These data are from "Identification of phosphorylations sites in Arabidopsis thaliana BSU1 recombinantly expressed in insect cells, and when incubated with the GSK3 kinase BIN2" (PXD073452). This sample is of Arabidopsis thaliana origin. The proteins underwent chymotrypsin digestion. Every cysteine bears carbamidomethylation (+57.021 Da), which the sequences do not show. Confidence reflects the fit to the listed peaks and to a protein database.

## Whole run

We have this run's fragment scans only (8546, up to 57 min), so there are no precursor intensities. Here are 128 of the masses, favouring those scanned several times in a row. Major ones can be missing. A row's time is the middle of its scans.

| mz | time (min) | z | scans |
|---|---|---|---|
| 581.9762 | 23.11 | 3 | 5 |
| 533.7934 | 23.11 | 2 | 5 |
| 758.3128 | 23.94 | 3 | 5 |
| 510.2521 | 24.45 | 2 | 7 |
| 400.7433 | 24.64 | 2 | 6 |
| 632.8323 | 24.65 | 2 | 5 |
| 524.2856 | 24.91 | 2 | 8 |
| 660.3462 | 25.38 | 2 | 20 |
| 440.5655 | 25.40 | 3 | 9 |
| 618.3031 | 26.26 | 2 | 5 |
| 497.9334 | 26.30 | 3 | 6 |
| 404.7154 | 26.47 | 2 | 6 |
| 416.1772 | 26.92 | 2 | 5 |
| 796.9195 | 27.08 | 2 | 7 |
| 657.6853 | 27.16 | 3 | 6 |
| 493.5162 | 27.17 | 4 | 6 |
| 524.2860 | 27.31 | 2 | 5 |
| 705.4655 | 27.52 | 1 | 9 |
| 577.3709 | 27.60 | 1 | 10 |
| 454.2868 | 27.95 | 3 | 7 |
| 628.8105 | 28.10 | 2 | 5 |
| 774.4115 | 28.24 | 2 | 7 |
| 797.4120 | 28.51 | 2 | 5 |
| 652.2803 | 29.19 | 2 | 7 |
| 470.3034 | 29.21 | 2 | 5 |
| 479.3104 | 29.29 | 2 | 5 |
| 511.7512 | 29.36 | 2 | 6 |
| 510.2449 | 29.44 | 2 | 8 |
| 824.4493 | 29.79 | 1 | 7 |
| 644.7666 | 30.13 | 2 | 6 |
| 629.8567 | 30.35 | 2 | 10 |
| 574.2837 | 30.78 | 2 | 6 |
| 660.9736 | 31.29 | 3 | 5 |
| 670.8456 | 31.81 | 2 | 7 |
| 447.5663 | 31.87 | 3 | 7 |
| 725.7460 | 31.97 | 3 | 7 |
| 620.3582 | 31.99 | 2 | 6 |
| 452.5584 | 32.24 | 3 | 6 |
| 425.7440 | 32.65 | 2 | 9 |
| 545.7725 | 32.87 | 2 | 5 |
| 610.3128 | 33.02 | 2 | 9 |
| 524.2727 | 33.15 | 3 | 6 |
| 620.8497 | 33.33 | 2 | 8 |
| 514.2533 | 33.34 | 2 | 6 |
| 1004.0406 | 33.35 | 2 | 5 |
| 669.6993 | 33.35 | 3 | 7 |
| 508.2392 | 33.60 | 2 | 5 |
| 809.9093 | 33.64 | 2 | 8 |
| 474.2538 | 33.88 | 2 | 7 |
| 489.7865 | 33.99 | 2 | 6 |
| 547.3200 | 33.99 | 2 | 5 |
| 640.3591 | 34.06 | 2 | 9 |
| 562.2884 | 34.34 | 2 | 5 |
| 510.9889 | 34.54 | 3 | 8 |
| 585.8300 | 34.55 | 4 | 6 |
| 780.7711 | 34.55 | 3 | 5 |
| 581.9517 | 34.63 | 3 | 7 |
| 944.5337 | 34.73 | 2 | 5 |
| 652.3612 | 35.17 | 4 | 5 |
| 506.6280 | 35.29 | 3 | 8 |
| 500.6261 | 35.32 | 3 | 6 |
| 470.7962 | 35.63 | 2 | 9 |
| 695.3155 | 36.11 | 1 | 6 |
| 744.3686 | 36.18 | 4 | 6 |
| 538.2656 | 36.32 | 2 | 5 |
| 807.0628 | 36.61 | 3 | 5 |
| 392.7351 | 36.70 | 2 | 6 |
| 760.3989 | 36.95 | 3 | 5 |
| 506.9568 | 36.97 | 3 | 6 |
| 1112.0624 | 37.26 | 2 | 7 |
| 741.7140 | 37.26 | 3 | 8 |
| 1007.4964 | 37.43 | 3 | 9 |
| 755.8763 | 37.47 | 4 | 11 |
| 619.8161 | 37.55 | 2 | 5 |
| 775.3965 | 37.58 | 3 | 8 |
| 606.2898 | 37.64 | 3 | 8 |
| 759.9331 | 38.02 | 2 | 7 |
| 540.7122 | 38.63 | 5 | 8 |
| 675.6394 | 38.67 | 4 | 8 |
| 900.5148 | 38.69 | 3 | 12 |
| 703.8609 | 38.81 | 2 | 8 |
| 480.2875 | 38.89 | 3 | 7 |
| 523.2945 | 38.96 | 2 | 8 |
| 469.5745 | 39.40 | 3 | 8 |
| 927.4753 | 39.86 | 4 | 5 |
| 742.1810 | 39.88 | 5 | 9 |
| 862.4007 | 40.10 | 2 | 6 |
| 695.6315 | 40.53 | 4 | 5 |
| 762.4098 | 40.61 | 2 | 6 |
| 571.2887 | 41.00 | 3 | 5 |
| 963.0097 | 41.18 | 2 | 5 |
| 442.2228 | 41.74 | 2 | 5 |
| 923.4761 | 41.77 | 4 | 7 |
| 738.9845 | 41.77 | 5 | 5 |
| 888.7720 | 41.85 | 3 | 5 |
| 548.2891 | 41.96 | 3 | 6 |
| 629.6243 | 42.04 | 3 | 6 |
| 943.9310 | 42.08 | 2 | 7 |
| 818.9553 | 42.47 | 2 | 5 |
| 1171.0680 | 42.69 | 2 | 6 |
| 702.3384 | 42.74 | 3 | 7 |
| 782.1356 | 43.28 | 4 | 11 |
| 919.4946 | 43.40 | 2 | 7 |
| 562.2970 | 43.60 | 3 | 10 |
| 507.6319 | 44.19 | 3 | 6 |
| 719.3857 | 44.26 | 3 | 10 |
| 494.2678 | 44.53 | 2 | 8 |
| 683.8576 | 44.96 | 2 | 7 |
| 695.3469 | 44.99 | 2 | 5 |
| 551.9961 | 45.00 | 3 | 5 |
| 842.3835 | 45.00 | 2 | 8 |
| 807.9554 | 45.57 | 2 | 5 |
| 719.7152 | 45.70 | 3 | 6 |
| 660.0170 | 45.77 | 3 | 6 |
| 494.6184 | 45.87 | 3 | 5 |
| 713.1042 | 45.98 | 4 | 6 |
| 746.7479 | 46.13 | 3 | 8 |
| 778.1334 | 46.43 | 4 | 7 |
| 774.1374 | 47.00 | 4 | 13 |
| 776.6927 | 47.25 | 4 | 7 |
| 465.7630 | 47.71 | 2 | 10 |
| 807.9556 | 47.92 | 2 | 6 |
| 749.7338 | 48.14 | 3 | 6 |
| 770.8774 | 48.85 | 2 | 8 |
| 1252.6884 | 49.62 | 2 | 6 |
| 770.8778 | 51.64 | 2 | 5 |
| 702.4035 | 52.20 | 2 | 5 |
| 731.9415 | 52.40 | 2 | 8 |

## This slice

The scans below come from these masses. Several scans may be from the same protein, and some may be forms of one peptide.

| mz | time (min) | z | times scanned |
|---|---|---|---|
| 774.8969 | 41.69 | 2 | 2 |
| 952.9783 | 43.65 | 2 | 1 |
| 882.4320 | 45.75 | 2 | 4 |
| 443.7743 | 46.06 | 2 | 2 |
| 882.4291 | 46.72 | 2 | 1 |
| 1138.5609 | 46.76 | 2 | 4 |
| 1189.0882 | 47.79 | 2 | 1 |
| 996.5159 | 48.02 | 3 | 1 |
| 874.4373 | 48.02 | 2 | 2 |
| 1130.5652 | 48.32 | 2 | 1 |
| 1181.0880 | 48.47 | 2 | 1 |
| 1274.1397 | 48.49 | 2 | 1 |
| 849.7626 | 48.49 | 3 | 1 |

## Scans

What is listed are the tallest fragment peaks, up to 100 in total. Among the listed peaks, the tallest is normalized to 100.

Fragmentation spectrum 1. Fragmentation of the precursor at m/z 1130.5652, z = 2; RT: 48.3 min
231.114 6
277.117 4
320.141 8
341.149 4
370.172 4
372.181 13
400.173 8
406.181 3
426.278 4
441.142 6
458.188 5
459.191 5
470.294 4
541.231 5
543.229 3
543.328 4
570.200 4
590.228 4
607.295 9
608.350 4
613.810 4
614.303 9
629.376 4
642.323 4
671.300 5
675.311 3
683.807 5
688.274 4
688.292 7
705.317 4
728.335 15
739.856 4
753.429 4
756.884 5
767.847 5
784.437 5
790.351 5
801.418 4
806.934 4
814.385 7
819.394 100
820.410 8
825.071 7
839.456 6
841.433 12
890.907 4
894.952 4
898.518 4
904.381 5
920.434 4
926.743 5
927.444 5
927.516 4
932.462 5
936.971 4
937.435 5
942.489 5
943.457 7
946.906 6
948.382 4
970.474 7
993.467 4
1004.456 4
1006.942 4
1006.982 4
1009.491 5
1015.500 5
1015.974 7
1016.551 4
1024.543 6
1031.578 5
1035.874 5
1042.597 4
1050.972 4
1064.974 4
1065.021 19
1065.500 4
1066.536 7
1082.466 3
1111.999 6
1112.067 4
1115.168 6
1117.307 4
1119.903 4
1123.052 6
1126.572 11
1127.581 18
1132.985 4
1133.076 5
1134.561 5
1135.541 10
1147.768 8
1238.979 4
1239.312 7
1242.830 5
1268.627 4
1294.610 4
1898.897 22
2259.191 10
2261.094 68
Interpretation: IEEIENIERPAFPDTGSMVL (confident)
Protein: Serine/threonine-protein phosphatase BSU1 (BSU1, Q9LR78)
Annotated peaks: 819.394 -> y8, 1134.561 -> y11, 1009.491 -> y18++, 372.181 -> b3, 614.303 -> b5, 728.335 -> b6, 841.433 -> b7, 970.474 -> b8, 1126.572 -> b9, 1898.897 -> b17, 1015.500 -> b18++, 1065.021 -> b19++, 1065.500 -> y19-NH3++, 1006.982 -> b18-NH3++, 458.188 -> internal-PDTGS

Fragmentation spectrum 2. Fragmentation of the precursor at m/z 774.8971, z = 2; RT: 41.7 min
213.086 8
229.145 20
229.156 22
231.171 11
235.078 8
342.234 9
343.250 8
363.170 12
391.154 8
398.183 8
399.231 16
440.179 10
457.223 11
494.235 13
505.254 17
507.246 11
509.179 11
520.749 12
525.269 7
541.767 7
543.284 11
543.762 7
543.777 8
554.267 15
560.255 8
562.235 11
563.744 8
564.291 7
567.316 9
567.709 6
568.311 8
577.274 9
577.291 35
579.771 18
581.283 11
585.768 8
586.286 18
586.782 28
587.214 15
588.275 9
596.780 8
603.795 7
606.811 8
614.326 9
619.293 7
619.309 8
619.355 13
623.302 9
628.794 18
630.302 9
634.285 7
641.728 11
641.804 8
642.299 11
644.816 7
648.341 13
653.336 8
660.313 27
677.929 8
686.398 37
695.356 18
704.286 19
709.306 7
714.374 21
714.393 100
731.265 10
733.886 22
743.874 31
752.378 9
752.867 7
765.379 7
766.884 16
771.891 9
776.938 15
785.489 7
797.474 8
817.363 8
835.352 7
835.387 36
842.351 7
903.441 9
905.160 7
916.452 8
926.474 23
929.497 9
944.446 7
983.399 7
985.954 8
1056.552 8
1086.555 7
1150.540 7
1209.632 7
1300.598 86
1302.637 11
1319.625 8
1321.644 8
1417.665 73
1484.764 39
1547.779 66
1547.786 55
Interpretation: IERPAFPDTGSM[+15.9949]VL (confident)
Protein: Serine/threonine-protein phosphatase BSU1 (BSU1, Q9LR78)
Annotated peaks: 231.171 -> y2, 623.302 -> y6, 835.387 -> y8, 1150.540 -> y11, 399.231 -> b3, 567.316 -> b5, 714.393 -> b6, 926.474 -> b8, 586.286 -> b11++, 1417.665 -> b13, 817.363 -> y8-H2O, 644.816 -> y12-H2O++, 505.254 -> b9-H2O++, 577.291 -> b11-H2O++, 1300.598 -> b12-H2O, 686.398 -> a6

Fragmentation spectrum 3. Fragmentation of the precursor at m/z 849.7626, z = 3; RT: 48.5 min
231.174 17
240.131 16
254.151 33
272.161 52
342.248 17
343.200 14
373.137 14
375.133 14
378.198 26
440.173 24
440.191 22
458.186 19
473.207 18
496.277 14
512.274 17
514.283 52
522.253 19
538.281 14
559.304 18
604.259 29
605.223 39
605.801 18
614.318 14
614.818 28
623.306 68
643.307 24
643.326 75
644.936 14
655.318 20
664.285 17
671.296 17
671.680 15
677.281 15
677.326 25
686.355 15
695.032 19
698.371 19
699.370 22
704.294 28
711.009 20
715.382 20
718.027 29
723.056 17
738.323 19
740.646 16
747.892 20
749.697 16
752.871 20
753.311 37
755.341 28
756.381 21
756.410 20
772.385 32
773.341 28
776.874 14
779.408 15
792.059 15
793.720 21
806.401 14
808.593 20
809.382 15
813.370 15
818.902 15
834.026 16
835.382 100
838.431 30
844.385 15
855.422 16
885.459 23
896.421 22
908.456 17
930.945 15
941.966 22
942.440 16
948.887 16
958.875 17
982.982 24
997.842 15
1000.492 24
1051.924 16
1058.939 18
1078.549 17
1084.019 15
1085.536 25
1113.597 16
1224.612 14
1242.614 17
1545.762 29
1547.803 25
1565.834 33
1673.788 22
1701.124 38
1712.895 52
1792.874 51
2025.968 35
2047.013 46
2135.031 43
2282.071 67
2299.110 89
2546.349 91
Compared with scan 2, this peptide measures about 998.49 Da heavier. Recurring here: that scan's y2, y6 and y8. Moved by the same mass, divided by the ion's charge: that scan's b5 to 1565.834 (b14 here), b6 to 1712.895 (b15 here), b11++ to 1085.536 (b20++ here).
Interpretation: AVTIEEIENIERPAFPDTGSM[+15.9949]VL (confident)
Protein: Serine/threonine-protein phosphatase BSU1 (BSU1, Q9LR78)
Annotated peaks: 231.174 -> y2, 522.253 -> y5, 623.306 -> y6, 738.323 -> y7, 835.382 -> y8, 896.421 -> y16++, 272.161 -> b3, 514.283 -> b5, 643.326 -> b6, 756.410 -> b7, 885.459 -> b8, 699.370 -> b12++, 747.892 -> b13++, 1565.834 -> b14, 1712.895 -> b15, 1085.536 -> b20++, 559.304 -> y6-CH4SO, 254.151 -> b3-H2O, 496.277 -> b5-H2O, 1224.612 -> b11-NH3, 1547.803 -> b14-H2O, 2299.110 -> b21-H2O, 458.186 -> internal-PDTGS, 605.223 -> internal-PDTGSM[+15.9949]

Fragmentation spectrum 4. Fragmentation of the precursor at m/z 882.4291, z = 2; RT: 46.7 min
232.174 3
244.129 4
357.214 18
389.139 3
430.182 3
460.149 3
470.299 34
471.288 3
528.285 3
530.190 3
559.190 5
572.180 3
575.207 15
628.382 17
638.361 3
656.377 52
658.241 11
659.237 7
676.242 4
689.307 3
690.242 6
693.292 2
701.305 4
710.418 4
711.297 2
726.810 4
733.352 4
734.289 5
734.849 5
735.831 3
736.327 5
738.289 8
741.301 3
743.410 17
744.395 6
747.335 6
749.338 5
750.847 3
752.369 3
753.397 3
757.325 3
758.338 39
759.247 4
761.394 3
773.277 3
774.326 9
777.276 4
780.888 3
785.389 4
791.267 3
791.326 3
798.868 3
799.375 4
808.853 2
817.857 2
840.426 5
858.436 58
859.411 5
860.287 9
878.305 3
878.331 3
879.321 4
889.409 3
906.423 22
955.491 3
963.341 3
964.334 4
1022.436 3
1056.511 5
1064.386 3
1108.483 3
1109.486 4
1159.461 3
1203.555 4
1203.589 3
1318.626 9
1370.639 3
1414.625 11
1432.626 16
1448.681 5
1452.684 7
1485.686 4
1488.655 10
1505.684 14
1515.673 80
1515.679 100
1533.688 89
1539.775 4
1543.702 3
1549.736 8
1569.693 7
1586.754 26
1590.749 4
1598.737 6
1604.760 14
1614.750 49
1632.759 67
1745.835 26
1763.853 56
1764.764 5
Interpretation: KDILWSDPTM[+15.9949]NDTVL (confident)
Protein: Serine/threonine-protein phosphatase BSU1 (BSU1, Q9LR78)
Annotated peaks: 906.423 -> y8, 1108.483 -> y10, 244.129 -> b2, 357.214 -> b3, 470.299 -> b4, 656.377 -> b5, 743.410 -> b6, 858.436 -> b7, 955.491 -> b8, 1533.688 -> b13, 1632.759 -> b14, 638.361 -> b5-H2O, 840.426 -> b7-H2O, 1414.625 -> b12-H2O, 1515.679 -> b13-H2O, 758.338 -> b13-H2O++, 1614.750 -> b14-H2O, 628.382 -> a5, 1604.760 -> a14, 1763.853 -> precursor, 528.285 -> internal-DILW

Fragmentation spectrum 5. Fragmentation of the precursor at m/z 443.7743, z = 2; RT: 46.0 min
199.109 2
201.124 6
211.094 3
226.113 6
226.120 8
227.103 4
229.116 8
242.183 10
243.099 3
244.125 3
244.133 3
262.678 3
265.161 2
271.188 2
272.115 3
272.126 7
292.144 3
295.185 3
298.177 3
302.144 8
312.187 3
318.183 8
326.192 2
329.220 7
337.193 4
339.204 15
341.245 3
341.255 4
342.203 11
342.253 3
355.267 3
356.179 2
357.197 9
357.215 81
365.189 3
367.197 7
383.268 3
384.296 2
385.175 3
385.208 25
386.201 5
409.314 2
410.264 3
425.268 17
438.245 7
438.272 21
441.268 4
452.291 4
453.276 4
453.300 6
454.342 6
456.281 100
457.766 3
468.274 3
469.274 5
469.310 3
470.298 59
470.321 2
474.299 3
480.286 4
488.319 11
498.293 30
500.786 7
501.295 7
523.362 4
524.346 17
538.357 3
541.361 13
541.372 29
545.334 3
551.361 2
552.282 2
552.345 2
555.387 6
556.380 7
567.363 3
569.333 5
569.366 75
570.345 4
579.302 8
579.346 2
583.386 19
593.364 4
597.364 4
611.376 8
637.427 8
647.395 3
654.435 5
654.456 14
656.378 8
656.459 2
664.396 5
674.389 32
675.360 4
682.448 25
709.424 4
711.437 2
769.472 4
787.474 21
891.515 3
Interpretation: VLKDILW (confident)
Protein: Serine/threonine-protein phosphatase BSU1 (BSU1, Q9LR78)
Annotated peaks: 318.183 -> y2, 674.389 -> y5, 787.474 -> y6, 341.255 -> b3, 456.281 -> b4, 569.366 -> b5, 682.448 -> b6, 656.378 -> y5-H2O, 769.472 -> y6-H2O, 438.272 -> b4-H2O, 551.361 -> b5-H2O, 552.345 -> b5-NH3, 541.372 -> a5, 654.456 -> a6, 342.203 -> internal-DIL, 357.215 -> internal-LKD, 470.298 -> internal-LKDI

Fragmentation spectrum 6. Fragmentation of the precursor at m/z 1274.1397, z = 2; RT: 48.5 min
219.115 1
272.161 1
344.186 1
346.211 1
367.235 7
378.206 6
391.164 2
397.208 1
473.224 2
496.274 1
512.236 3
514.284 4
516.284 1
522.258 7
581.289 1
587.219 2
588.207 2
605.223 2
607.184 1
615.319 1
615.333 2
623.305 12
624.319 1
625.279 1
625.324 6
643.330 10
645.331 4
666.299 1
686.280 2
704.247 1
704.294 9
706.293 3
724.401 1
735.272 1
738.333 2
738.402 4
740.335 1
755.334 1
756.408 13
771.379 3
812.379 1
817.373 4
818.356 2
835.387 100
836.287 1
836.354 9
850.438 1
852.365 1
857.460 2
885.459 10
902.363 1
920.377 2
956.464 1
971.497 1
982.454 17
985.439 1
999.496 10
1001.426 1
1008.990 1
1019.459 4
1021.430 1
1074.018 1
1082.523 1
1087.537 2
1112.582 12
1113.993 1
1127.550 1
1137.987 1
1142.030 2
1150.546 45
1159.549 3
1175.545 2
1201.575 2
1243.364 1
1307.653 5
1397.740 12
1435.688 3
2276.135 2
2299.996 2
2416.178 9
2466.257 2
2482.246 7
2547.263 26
The same neutral mass as scan 3, at another charge and at about the same time. Recurring here: that scan's b5, b6, b7, b8, y5, y6, y7 and y8.
Interpretation: AVTIEEIENIERPAFPDTGSM[+15.9949]VL (confident)
Protein: Serine/threonine-protein phosphatase BSU1 (BSU1, Q9LR78)
Annotated peaks: 378.206 -> y3, 522.258 -> y5, 623.305 -> y6, 738.333 -> y7, 835.387 -> y8, 982.454 -> y9, 1150.546 -> y11, 1435.688 -> y13, 2276.135 -> y20, 272.161 -> b3, 514.284 -> b5, 643.330 -> b6, 756.408 -> b7, 885.459 -> b8, 999.496 -> b9, 1112.582 -> b10, 1397.740 -> b12, 2416.178 -> b22, 817.373 -> y8-H2O, 1008.990 -> y18-NH3++, 367.235 -> b4-H2O, 496.274 -> b5-H2O, 625.324 -> b6-H2O, 738.402 -> b7-H2O, 615.333 -> a6, 857.460 -> a8, 2547.263 -> precursor, 391.164 -> internal-GSM[+15.9949]V, 473.224 -> internal-TIEE, 605.223 -> internal-PDTGSM[+15.9949]

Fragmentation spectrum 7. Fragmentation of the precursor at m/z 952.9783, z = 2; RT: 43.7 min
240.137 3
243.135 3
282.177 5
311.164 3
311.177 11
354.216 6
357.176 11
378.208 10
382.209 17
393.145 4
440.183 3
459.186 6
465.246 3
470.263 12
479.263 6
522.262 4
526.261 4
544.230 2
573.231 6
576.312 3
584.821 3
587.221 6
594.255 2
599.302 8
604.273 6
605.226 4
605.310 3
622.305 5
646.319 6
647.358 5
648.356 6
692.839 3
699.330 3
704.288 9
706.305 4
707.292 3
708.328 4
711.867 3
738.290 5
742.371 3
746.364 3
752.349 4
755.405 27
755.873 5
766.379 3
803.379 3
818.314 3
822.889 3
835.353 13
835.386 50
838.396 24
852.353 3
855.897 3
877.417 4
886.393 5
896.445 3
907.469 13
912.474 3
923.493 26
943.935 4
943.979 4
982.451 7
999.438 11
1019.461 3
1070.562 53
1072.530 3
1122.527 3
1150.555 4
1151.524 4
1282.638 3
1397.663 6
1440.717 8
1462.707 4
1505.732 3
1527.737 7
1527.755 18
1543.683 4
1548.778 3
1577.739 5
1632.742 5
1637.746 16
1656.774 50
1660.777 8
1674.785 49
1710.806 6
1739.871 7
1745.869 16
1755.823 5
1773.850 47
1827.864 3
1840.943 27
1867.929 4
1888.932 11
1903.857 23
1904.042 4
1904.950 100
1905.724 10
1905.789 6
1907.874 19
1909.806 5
Relative to scan 2, this peptide measures about 356.16 Da heavier. The peaks in common include that scan's y8 and y11. Moved by the same mass: scan 2's b3 to 755.405 (b6 here), b5 to 923.493 (b8 here), b6 to 1070.562 (b9 here), b8 to 1282.638 (b11 here), b13 to 1773.850 (b16 here).
Interpretation: IENIERPAFPDTGSM[+15.9949]VL (confident)
Protein: Serine/threonine-protein phosphatase BSU1 (BSU1, Q9LR78)
Annotated peaks: 378.208 -> y3, 465.246 -> y4, 522.262 -> y5, 835.386 -> y8, 982.451 -> y9, 1150.555 -> y11, 1548.778 -> y14, 896.445 -> y16++, 243.135 -> b2, 357.176 -> b3, 470.263 -> b4, 599.302 -> b5, 755.405 -> b6, 923.493 -> b8, 1070.562 -> b9, 1282.638 -> b11, 1440.717 -> b13, 1527.737 -> b14, 1674.785 -> b15, 1773.850 -> b16, 766.379 -> y14-NH3++, 711.867 -> b13-H2O++, 755.873 -> b14-NH3++, 1656.774 -> b15-H2O, 1755.823 -> b16-H2O, 943.979 -> precursor-H2O++, 1904.950 -> precursor, 393.145 -> internal-TGSM[+15.9949], 605.226 -> internal-PDTGSM[+15.9949]

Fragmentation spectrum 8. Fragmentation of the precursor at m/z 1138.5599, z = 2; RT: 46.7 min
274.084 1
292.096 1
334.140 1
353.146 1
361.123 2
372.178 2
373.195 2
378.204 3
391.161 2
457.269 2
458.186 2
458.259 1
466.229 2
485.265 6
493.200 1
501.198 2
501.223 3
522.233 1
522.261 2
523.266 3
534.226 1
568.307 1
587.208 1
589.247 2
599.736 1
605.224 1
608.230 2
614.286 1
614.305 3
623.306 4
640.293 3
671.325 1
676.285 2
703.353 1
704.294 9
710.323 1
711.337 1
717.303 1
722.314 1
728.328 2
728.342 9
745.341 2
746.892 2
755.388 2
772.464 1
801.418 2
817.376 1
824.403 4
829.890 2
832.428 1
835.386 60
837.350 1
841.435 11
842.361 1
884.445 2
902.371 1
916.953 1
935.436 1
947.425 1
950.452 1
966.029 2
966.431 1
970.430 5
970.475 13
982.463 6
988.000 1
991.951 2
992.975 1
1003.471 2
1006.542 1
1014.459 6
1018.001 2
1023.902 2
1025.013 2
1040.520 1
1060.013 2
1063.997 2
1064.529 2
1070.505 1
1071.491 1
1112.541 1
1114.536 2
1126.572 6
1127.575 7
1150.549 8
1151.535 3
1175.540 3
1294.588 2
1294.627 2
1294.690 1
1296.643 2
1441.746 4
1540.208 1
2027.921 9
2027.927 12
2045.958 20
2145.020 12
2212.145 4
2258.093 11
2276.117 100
Relative to scan 1, the neutral mass is about 15.99 Da heavier. Recurring here: scan 1's b3, b5, b6, b7, b8 and b9. Moved by the same mass: that scan's y8 to 835.386, y11 to 1150.549.
Interpretation: IEEIENIERPAFPDTGSM[+15.9949]VL (confident)
Protein: Serine/threonine-protein phosphatase BSU1 (BSU1, Q9LR78)
Annotated peaks: 378.204 -> y3, 522.261 -> y5, 623.306 -> y6, 835.386 -> y8, 982.463 -> y9, 1150.549 -> y11, 372.178 -> b3, 485.265 -> b4, 614.305 -> b5, 728.342 -> b6, 841.435 -> b7, 970.475 -> b8, 1126.572 -> b9, 1441.746 -> b12, 2045.958 -> b18, 2145.020 -> b19, 458.259 -> y5-CH4SO, 817.376 -> y8-H2O, 710.323 -> b6-H2O, 824.403 -> b7-NH3, 2027.927 -> b18-H2O, 1014.459 -> b18-H2O++, 1063.997 -> b19-H2O++, 457.269 -> a4, 2276.117 -> precursor, 274.084 -> internal-GSM[+15.9949]-H2O, 292.096 -> internal-GSM[+15.9949], 458.186 -> internal-PDTGS, 501.223 -> internal-EEIE, 605.224 -> internal-PDTGSM[+15.9949], 1127.575 -> b9 isotope

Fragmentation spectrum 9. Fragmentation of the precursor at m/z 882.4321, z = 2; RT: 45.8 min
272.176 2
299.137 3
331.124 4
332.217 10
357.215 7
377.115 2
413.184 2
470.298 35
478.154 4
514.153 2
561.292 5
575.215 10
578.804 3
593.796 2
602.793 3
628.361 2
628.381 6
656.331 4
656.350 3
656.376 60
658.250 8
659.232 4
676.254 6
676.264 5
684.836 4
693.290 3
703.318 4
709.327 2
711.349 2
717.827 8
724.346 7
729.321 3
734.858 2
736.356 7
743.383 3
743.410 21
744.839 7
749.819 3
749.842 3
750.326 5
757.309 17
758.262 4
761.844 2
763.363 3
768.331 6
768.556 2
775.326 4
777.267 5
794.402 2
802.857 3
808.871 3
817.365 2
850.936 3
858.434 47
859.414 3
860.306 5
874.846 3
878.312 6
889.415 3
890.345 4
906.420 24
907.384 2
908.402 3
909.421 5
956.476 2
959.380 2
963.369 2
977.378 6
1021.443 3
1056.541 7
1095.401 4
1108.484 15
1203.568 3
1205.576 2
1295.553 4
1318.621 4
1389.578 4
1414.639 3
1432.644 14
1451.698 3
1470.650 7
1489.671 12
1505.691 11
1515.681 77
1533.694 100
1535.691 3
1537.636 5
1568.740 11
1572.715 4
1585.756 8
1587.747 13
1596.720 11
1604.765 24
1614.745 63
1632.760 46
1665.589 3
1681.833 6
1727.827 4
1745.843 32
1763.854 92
Same precursor as scan 4. The peaks in common include scan 4's b4, b5, b6, b7, b13, b14, y8 and y10.
Interpretation: KDILWSDPTM[+15.9949]NDTVL (confident)
Protein: Serine/threonine-protein phosphatase BSU1 (BSU1, Q9LR78)
Annotated peaks: 332.217 -> y3, 561.292 -> y5, 906.420 -> y8, 1021.443 -> y9, 1108.484 -> y10, 357.215 -> b3, 470.298 -> b4, 656.376 -> b5, 743.410 -> b6, 858.434 -> b7, 1056.541 -> b9, 1203.568 -> b10, 1432.644 -> b12, 1533.694 -> b13, 1632.760 -> b14, 1414.639 -> b12-H2O, 1515.681 -> b13-H2O, 1614.745 -> b14-H2O, 628.381 -> a5, 1505.691 -> a13, 1604.765 -> a14, 1763.854 -> precursor, 331.124 -> internal-NDT, 377.115 -> internal-M[+15.9949]ND, 575.215 -> internal-PTM[+15.9949]ND, 676.264 -> internal-PTM[+15.9949]NDT

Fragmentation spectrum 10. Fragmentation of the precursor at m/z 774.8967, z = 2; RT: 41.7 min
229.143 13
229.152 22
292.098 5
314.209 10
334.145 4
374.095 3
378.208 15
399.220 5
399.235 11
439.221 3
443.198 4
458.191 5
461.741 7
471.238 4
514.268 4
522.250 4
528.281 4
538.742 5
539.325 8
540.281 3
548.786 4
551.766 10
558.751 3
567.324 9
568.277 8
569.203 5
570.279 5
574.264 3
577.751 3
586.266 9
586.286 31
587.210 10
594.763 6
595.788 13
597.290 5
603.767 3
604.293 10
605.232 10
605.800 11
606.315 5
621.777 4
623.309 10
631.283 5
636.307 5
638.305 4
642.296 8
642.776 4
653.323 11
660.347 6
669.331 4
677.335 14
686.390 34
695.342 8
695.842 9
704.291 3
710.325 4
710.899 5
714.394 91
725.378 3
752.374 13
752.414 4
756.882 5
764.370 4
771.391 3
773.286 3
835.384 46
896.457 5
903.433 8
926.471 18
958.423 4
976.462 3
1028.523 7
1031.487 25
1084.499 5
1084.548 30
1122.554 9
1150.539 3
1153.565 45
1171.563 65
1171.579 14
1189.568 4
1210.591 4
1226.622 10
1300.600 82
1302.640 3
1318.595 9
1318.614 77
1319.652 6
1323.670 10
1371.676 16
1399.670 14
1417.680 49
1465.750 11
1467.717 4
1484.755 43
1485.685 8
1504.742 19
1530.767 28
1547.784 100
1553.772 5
Same precursor as scan 2 and at about the same time. Shared peaks include that scan's b5, b6, b8, b11++, b13, y6, y8 and y11.
Interpretation: IERPAFPDTGSM[+15.9949]VL (confident)
Protein: Serine/threonine-protein phosphatase BSU1 (BSU1, Q9LR78)
Annotated peaks: 378.208 -> y3, 522.250 -> y5, 623.309 -> y6, 835.384 -> y8, 1150.539 -> y11, 399.235 -> b3, 567.324 -> b5, 714.394 -> b6, 926.471 -> b8, 514.268 -> b9++, 1084.548 -> b10, 1171.579 -> b11, 586.286 -> b11++, 1318.614 -> b12, 1417.680 -> b13, 314.209 -> y3-CH4SO, 771.391 -> y8-CH4SO, 1153.565 -> b11-H2O, 1300.600 -> b12-H2O, 1399.670 -> b13-H2O, 292.098 -> internal-GSM[+15.9949], 334.145 -> internal-SM[+15.9949]V, 458.191 -> internal-PDTGS

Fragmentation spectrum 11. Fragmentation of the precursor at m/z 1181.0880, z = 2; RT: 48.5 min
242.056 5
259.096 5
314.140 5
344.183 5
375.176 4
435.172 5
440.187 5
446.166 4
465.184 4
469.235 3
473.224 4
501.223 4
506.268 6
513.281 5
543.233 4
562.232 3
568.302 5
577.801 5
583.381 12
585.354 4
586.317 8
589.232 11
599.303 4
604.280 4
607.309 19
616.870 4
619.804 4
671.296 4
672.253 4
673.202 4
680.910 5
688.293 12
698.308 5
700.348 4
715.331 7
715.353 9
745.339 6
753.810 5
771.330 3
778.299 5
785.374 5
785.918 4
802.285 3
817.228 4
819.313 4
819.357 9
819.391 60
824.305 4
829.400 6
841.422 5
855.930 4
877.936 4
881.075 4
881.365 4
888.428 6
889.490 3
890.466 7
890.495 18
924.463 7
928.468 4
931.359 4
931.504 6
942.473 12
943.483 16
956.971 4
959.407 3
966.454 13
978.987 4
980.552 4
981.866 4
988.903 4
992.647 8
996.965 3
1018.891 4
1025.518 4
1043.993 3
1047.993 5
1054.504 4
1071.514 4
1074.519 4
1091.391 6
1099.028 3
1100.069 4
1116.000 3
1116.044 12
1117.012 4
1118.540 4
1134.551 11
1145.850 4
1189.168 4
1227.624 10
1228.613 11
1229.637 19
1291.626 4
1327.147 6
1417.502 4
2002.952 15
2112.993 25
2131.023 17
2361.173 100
Against scan 1, the neutral mass is about 101.05 Da heavier. Recurring here: that scan's y8 and y11. Moved by the same mass: scan 1's b3 to 473.224 (b4 here), b5 to 715.353 (b6 here), b6 to 829.400 (b7 here), b7 to 942.473 (b8 here), b8 to 1071.514 (b9 here).
Interpretation: TIEEIENIERPAFPDTGSMVL (confident)
Protein: Serine/threonine-protein phosphatase BSU1 (BSU1, Q9LR78)
Annotated peaks: 506.268 -> y5, 607.309 -> y6, 819.391 -> y8, 966.454 -> y9, 1134.551 -> y11, 888.428 -> y16++, 344.183 -> b3, 473.224 -> b4, 586.317 -> b5, 715.353 -> b6, 829.400 -> b7, 942.473 -> b8, 1071.514 -> b9, 1227.624 -> b10, 877.936 -> b15++, 928.468 -> b16++, 956.971 -> b17++, 2131.023 -> b19, 568.302 -> b5-H2O, 924.463 -> b8-H2O, 1054.504 -> b9-NH3, 2112.993 -> b19-H2O, 2361.173 -> precursor, 501.223 -> internal-EEIE, 513.281 -> internal-NIER, 589.232 -> internal-PDTGSM

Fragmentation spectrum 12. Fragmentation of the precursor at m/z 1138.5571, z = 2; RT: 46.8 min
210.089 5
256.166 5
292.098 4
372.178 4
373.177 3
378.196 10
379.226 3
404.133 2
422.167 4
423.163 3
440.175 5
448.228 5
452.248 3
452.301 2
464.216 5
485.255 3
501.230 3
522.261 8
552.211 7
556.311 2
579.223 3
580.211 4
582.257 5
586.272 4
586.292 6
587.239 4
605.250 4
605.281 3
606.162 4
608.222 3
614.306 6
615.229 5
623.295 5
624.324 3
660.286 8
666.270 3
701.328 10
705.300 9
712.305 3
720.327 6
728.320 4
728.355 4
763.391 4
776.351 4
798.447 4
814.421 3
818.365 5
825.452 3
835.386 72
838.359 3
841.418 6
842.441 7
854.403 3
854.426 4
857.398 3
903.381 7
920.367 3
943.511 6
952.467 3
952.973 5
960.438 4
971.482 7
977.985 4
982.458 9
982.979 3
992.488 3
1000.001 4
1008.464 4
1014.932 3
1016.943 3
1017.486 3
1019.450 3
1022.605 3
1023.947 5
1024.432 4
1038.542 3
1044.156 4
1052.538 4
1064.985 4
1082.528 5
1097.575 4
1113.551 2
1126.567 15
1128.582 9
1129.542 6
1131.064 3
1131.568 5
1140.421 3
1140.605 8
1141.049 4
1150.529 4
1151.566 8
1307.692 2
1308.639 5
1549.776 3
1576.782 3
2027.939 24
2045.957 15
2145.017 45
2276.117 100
Same precursor as scan 8 and at about the same time. Shared peaks include scan 8's b9, b18, b19, y5, y6, y8, y9 and y11.
Interpretation: IEEIENIERPAFPDTGSM[+15.9949]VL (confident)
Protein: Serine/threonine-protein phosphatase BSU1 (BSU1, Q9LR78)
Annotated peaks: 522.261 -> y5, 623.295 -> y6, 835.386 -> y8, 982.458 -> y9, 1150.529 -> y11, 952.973 -> y17++, 1017.486 -> y18++, 372.178 -> b3, 485.255 -> b4, 614.306 -> b5, 728.355 -> b6, 841.418 -> b7, 1126.567 -> b9, 2045.957 -> b18, 2145.017 -> b19, 720.327 -> y7-H2O, 952.467 -> b8-H2O, 2027.939 -> b18-H2O, 1129.542 -> precursor-H2O++, 2276.117 -> precursor, 292.098 -> internal-GSM[+15.9949]

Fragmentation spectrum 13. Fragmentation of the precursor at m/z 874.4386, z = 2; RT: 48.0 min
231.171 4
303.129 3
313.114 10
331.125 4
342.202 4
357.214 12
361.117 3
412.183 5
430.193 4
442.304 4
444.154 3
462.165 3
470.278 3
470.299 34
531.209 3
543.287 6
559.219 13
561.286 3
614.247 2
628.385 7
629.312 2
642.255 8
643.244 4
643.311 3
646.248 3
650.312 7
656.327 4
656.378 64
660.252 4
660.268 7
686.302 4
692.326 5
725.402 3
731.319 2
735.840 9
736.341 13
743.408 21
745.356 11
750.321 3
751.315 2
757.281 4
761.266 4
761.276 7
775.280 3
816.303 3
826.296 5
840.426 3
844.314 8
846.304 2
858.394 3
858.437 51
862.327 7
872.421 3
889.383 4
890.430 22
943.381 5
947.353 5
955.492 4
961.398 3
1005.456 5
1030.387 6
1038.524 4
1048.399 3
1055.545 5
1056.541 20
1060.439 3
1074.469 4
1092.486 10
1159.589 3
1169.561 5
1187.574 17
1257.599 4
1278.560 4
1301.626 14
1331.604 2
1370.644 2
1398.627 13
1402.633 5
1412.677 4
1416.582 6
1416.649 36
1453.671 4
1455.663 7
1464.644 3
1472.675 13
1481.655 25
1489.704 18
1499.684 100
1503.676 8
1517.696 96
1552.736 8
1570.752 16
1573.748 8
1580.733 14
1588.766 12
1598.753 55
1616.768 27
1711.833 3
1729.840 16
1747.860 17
Compared with scan 4, the neutral mass is about 15.98 Da lighter. The peaks in common include scan 4's b3, b4, b5, b6, b7 and b8. Moved by the same mass: scan 4's b13 to 1517.696, b14 to 1616.768, y8 to 890.430, y10 to 1092.486.
Interpretation: KDILWSDPTMNDTVL (confident)
Protein: Serine/threonine-protein phosphatase BSU1 (BSU1, Q9LR78)
Annotated peaks: 231.171 -> y2, 561.286 -> y5, 692.326 -> y6, 890.430 -> y8, 1005.456 -> y9, 1092.486 -> y10, 1278.560 -> y11, 357.214 -> b3, 470.299 -> b4, 656.378 -> b5, 743.408 -> b6, 858.437 -> b7, 955.492 -> b8, 1056.541 -> b9, 1187.574 -> b10, 1301.626 -> b11, 1416.649 -> b12, 1517.696 -> b13, 1616.768 -> b14, 872.421 -> y8-H2O, 1074.469 -> y10-H2O, 725.402 -> b6-H2O, 840.426 -> b7-H2O, 1038.524 -> b9-H2O, 1169.561 -> b10-H2O, 1398.627 -> b12-H2O, 1499.684 -> b13-H2O, 1598.753 -> b14-H2O, 442.304 -> a4, 628.385 -> a5, 1159.589 -> a10, 1489.704 -> a13, 1588.766 -> a14, 1747.860 -> precursor, 313.114 -> internal-NDT-H2O, 331.125 -> internal-NDT, 342.202 -> internal-DIL, 361.117 -> internal-MND, 430.193 -> internal-NDTV, 462.165 -> internal-TMND, 559.219 -> internal-PTMND, 660.268 -> internal-PTMNDT

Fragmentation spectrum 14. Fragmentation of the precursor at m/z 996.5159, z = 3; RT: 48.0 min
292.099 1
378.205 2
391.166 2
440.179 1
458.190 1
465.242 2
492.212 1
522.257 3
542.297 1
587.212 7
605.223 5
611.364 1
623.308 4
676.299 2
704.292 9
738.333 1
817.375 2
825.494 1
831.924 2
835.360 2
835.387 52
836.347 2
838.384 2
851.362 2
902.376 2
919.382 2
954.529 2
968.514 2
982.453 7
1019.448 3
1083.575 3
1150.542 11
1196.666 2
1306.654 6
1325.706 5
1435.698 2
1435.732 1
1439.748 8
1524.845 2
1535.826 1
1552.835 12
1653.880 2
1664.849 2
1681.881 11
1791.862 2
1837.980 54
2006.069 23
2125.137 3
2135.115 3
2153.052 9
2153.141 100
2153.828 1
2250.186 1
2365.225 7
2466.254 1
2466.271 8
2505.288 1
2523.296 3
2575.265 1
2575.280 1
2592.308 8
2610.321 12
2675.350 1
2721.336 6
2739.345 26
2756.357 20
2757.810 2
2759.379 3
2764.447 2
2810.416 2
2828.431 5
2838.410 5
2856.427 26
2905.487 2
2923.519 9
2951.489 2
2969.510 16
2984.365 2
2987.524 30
Compared with scan 3, the neutral mass is about 440.26 Da heavier. The peaks in common include that scan's y5, y6, y7 and y8. Moved by the same mass: that scan's b5 to 954.529 (b10 here), b6 to 1083.575 (b11 here), b7 to 1196.666 (b12 here), b8 to 1325.706 (b13 here), b14 to 2006.069 (b19 here).
Interpretation: GGIGRAVTIEEIENIERPAFPDTGSM[+15.9949]VL (confident)
Protein: Serine/threonine-protein phosphatase BSU1 (BSU1, Q9LR78)
Annotated peaks: 378.205 -> y3, 465.242 -> y4, 522.257 -> y5, 623.308 -> y6, 738.333 -> y7, 835.387 -> y8, 982.453 -> y9, 1150.542 -> y11, 1306.654 -> y12, 1435.698 -> y13, 831.924 -> y15++, 1791.862 -> y16, 611.364 -> b7, 825.494 -> b9, 954.529 -> b10, 1083.575 -> b11, 542.297 -> b11++, 1196.666 -> b12, 1325.706 -> b13, 1439.748 -> b14, 1552.835 -> b15, 1681.881 -> b16, 1837.980 -> b17, 2006.069 -> b19, 2153.141 -> b20, 2250.186 -> b21, 2365.225 -> b22, 2466.254 -> b23, 2523.296 -> b24, 2610.321 -> b25, 2856.427 -> b27, 817.375 -> y8-H2O, 1535.826 -> b15-NH3, 1664.849 -> b16-NH3, 2135.115 -> b20-H2O, 2505.288 -> b24-H2O, 2592.308 -> b25-H2O, 2739.345 -> b26-H2O, 2838.410 -> b27-H2O, 1524.845 -> a15, 1653.880 -> a16, 2125.137 -> a20, 2828.431 -> a27, 2987.524 -> precursor, 292.099 -> internal-GSM[+15.9949], 391.166 -> internal-GSM[+15.9949]V, 458.190 -> internal-PDTGS, 605.223 -> internal-PDTGSM[+15.9949]

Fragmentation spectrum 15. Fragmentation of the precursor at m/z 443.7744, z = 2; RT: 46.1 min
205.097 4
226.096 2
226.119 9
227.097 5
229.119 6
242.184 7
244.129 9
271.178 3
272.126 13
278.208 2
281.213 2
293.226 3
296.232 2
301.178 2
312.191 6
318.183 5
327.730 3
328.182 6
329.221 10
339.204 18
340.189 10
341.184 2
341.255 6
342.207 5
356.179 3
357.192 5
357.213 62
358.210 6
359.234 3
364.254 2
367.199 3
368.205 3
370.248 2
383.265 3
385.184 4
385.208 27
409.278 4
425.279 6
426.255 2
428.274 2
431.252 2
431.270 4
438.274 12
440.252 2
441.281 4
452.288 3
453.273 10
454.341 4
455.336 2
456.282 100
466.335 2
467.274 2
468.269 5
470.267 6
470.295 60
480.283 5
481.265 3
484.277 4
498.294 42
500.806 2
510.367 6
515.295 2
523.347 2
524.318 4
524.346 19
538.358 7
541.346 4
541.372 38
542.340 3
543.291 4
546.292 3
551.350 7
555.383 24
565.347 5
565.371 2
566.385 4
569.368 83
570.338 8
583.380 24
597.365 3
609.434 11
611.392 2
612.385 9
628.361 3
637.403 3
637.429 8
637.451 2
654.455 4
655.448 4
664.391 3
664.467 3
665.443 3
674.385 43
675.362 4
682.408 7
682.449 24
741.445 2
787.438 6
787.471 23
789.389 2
Same precursor as scan 5 and at about the same time. The peaks in common include that scan's b3, b4, b5, b6, y2, y5 and y6.
Interpretation: VLKDILW (confident)
Protein: Serine/threonine-protein phosphatase BSU1 (BSU1, Q9LR78)
Annotated peaks: 205.097 -> y1, 318.183 -> y2, 546.292 -> y4, 674.385 -> y5, 787.471 -> y6, 341.255 -> b3, 456.282 -> b4, 569.368 -> b5, 682.449 -> b6, 438.274 -> b4-H2O, 551.350 -> b5-H2O, 541.372 -> a5, 654.455 -> a6, 357.213 -> internal-LKD, 470.295 -> internal-LKDI

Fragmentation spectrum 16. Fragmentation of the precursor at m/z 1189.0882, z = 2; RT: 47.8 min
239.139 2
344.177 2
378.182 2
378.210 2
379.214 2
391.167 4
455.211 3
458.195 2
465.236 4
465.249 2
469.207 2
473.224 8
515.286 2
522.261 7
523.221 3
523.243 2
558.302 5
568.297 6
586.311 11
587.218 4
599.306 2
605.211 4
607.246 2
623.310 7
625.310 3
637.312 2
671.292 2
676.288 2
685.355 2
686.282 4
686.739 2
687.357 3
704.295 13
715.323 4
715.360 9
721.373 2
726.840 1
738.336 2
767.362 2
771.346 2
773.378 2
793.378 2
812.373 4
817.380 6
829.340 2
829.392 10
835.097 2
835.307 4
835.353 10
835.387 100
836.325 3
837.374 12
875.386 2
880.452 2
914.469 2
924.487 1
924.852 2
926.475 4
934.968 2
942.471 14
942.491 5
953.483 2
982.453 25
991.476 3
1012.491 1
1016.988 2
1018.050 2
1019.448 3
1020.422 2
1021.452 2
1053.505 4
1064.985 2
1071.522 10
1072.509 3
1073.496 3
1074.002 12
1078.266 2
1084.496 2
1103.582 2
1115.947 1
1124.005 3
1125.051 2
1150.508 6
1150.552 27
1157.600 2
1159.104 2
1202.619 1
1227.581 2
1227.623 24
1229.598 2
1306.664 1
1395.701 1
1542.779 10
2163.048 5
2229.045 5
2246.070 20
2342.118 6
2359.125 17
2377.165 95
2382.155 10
Compared with scan 11, this peptide measures about 16.00 Da heavier. Recurring here: scan 11's b3, b4, b5, b6, b7, b8, b9 and b10. Moved by the same mass: that scan's y5 to 522.261, y6 to 623.310, y8 to 835.387, y9 to 982.453, y11 to 1150.552.
Interpretation: TIEEIENIERPAFPDTGSM[+15.9949]VL (confident)
Protein: Serine/threonine-protein phosphatase BSU1 (BSU1, Q9LR78)
Annotated peaks: 378.210 -> y3, 465.236 -> y4, 522.261 -> y5, 623.310 -> y6, 738.336 -> y7, 835.387 -> y8, 982.453 -> y9, 1053.505 -> y10, 1150.552 -> y11, 1306.664 -> y12, 2163.048 -> y19, 344.177 -> b3, 473.224 -> b4, 586.311 -> b5, 715.360 -> b6, 829.392 -> b7, 942.471 -> b8, 1071.522 -> b9, 1227.623 -> b10, 1395.701 -> b12, 1542.779 -> b13, 1074.002 -> b19++, 2246.070 -> b20, 817.380 -> y8-H2O, 1073.496 -> y19-NH3++, 455.211 -> b4-H2O, 568.297 -> b5-H2O, 812.373 -> b7-NH3, 991.476 -> b18-H2O++, 1064.985 -> b19-H2O++, 2229.045 -> b20-NH3, 687.357 -> a6, 2377.165 -> precursor, 391.167 -> internal-GSM[+15.9949]V

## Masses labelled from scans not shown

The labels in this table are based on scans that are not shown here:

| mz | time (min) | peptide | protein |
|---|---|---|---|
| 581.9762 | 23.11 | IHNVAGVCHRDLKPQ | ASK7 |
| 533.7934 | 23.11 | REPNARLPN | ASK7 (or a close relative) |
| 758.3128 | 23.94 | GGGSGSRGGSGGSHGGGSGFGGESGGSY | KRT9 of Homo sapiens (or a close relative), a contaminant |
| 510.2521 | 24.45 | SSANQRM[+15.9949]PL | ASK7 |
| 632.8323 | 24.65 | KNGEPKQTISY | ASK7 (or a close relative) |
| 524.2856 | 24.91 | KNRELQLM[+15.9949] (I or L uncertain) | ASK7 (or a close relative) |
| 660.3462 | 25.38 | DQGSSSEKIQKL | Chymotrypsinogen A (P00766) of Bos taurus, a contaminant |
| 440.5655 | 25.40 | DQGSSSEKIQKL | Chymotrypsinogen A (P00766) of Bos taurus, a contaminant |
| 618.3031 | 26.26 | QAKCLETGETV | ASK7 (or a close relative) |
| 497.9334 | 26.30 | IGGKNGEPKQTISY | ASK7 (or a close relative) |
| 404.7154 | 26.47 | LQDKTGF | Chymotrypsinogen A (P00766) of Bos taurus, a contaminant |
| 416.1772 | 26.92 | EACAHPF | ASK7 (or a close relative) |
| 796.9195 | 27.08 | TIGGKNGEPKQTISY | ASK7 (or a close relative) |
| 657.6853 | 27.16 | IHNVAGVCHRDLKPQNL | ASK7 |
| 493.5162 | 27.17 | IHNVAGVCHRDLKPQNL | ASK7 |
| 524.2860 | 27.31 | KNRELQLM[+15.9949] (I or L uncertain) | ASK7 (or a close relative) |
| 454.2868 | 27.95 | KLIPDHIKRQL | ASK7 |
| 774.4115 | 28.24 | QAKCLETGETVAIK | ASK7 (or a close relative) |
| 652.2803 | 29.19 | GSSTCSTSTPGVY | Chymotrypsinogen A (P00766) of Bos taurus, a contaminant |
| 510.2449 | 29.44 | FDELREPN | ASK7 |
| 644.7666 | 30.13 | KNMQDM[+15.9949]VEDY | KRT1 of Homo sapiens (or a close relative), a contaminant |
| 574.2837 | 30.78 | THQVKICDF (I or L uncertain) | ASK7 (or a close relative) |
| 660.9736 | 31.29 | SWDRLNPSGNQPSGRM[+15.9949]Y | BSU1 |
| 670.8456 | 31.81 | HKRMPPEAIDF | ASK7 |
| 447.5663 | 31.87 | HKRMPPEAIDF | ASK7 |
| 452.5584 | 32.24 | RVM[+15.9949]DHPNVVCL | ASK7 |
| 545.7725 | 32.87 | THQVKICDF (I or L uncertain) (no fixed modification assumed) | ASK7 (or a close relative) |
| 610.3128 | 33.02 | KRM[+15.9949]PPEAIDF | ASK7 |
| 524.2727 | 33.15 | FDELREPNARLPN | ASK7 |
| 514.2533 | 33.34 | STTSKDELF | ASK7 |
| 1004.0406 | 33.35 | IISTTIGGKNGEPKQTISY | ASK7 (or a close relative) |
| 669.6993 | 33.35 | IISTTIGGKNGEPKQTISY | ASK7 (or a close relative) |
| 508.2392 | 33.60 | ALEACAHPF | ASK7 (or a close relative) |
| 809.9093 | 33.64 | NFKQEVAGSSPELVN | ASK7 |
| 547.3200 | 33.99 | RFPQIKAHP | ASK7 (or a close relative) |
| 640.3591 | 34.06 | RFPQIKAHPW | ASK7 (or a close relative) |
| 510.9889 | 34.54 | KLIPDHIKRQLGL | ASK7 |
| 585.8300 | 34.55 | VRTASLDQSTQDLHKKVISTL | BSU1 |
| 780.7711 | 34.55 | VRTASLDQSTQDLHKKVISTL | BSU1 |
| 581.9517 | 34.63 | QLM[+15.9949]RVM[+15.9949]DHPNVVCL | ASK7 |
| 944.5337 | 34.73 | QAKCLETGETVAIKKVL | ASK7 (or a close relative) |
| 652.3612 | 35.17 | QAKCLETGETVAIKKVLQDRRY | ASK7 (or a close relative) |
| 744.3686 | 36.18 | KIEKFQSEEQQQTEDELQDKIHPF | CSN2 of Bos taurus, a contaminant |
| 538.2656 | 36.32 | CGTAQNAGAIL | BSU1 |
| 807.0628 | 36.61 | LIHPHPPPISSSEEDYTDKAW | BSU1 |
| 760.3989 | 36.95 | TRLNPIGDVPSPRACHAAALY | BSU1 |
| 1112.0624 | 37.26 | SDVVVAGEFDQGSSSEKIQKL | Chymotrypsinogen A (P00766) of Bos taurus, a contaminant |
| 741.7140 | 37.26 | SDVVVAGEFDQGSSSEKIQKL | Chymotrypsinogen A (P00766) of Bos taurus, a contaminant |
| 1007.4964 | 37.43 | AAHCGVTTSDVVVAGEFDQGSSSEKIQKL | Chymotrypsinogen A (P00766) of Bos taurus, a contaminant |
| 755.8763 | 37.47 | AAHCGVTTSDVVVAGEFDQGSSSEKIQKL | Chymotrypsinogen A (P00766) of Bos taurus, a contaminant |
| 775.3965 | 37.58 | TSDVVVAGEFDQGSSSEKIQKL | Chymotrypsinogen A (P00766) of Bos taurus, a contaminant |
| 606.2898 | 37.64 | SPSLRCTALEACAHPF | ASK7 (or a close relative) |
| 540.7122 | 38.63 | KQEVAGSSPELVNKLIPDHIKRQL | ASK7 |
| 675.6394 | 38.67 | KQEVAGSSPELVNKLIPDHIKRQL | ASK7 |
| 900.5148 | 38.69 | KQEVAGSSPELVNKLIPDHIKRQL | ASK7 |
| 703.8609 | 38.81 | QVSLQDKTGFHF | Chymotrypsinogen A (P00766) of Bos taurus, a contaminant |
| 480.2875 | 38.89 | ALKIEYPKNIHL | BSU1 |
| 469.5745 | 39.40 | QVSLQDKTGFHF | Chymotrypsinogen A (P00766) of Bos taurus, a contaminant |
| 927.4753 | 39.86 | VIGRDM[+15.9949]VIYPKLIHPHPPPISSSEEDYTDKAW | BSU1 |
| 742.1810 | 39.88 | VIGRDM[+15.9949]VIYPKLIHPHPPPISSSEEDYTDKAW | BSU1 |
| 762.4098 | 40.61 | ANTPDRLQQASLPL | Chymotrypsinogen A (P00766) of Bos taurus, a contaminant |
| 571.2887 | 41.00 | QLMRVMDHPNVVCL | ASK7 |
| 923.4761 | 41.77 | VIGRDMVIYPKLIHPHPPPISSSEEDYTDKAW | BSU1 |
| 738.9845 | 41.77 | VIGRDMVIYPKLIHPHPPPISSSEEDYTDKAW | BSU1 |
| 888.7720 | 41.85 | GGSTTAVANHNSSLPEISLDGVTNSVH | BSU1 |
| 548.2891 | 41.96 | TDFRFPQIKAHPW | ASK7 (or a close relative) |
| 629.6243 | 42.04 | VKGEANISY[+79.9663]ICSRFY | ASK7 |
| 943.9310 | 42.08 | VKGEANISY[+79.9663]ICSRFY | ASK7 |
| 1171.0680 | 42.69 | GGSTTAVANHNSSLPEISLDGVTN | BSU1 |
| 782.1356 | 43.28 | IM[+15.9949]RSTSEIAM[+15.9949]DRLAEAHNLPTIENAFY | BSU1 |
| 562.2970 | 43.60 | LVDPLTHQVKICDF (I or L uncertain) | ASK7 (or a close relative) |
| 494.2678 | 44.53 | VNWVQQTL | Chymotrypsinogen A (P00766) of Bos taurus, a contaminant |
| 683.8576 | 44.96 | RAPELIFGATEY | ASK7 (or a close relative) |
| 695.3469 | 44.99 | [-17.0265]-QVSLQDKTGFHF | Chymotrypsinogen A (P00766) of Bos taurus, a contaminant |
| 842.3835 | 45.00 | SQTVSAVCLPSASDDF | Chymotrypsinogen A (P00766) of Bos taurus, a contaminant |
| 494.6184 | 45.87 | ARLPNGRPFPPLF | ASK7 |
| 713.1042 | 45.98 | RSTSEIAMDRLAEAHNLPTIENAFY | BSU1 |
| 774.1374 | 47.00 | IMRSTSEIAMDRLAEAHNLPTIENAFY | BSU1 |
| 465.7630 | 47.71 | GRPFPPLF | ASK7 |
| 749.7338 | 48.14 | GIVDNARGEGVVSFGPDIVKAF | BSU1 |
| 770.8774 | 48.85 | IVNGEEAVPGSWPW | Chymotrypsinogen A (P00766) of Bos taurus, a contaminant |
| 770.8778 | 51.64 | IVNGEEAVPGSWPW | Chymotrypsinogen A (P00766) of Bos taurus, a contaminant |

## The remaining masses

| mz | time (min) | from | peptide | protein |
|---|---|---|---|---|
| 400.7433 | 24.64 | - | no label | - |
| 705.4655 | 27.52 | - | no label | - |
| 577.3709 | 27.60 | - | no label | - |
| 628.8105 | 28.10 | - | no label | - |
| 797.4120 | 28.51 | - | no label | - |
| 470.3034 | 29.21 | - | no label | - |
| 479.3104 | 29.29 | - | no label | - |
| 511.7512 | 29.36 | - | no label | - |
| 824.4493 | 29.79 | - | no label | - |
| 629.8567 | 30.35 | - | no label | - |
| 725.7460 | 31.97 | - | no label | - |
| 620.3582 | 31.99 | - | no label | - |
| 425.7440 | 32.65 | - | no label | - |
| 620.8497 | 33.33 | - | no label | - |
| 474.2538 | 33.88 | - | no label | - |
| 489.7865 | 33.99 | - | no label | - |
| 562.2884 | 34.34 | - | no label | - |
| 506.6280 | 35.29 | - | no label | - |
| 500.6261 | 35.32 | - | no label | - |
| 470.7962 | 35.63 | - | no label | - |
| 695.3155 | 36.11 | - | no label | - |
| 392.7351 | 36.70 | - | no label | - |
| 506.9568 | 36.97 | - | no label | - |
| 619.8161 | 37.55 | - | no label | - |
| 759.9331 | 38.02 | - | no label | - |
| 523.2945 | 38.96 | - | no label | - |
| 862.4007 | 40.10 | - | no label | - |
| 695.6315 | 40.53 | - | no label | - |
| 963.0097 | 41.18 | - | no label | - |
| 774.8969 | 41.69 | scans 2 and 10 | IERPAFPDTGSM[+15.9949]VL | BSU1 |
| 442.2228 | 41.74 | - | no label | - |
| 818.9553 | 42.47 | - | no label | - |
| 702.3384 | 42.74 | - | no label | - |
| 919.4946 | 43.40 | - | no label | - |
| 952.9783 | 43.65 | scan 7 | IENIERPAFPDTGSM[+15.9949]VL | BSU1 |
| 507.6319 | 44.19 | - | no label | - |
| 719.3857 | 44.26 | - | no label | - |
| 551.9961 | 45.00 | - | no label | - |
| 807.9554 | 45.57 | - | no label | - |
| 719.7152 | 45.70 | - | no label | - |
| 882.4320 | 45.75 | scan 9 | KDILWSDPTM[+15.9949]NDTVL | BSU1 |
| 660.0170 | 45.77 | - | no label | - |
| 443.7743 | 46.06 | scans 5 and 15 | VLKDILW | BSU1 |
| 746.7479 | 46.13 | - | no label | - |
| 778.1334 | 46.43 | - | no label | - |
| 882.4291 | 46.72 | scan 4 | KDILWSDPTM[+15.9949]NDTVL | BSU1 |
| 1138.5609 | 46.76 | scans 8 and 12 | IEEIENIERPAFPDTGSM[+15.9949]VL | BSU1 |
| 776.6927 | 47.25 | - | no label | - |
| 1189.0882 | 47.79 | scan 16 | TIEEIENIERPAFPDTGSM[+15.9949]VL | BSU1 |
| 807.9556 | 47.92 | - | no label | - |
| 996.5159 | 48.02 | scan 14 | GGIGRAVTIEEIENIERPAFPDTGSM[+15.9949]VL | BSU1 |
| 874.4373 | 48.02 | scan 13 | KDILWSDPTMNDTVL | BSU1 |
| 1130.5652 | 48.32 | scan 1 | IEEIENIERPAFPDTGSMVL | BSU1 |
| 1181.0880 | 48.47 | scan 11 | TIEEIENIERPAFPDTGSMVL | BSU1 |
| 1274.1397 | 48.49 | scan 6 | AVTIEEIENIERPAFPDTGSM[+15.9949]VL | BSU1 |
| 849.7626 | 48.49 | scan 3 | AVTIEEIENIERPAFPDTGSM[+15.9949]VL | BSU1 |
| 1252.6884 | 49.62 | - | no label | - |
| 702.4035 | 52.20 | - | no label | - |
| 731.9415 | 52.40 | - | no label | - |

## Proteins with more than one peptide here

- Scans 1, 2, 3, 4, 5, 6, 7, 8, 9, 10, 11, 12, 13, 14, 15 and 16: 8 peptides of Serine/threonine-protein phosphatase BSU1 (BSU1, Q9LR78). These scans cover residues 630-672 of its 793 residues.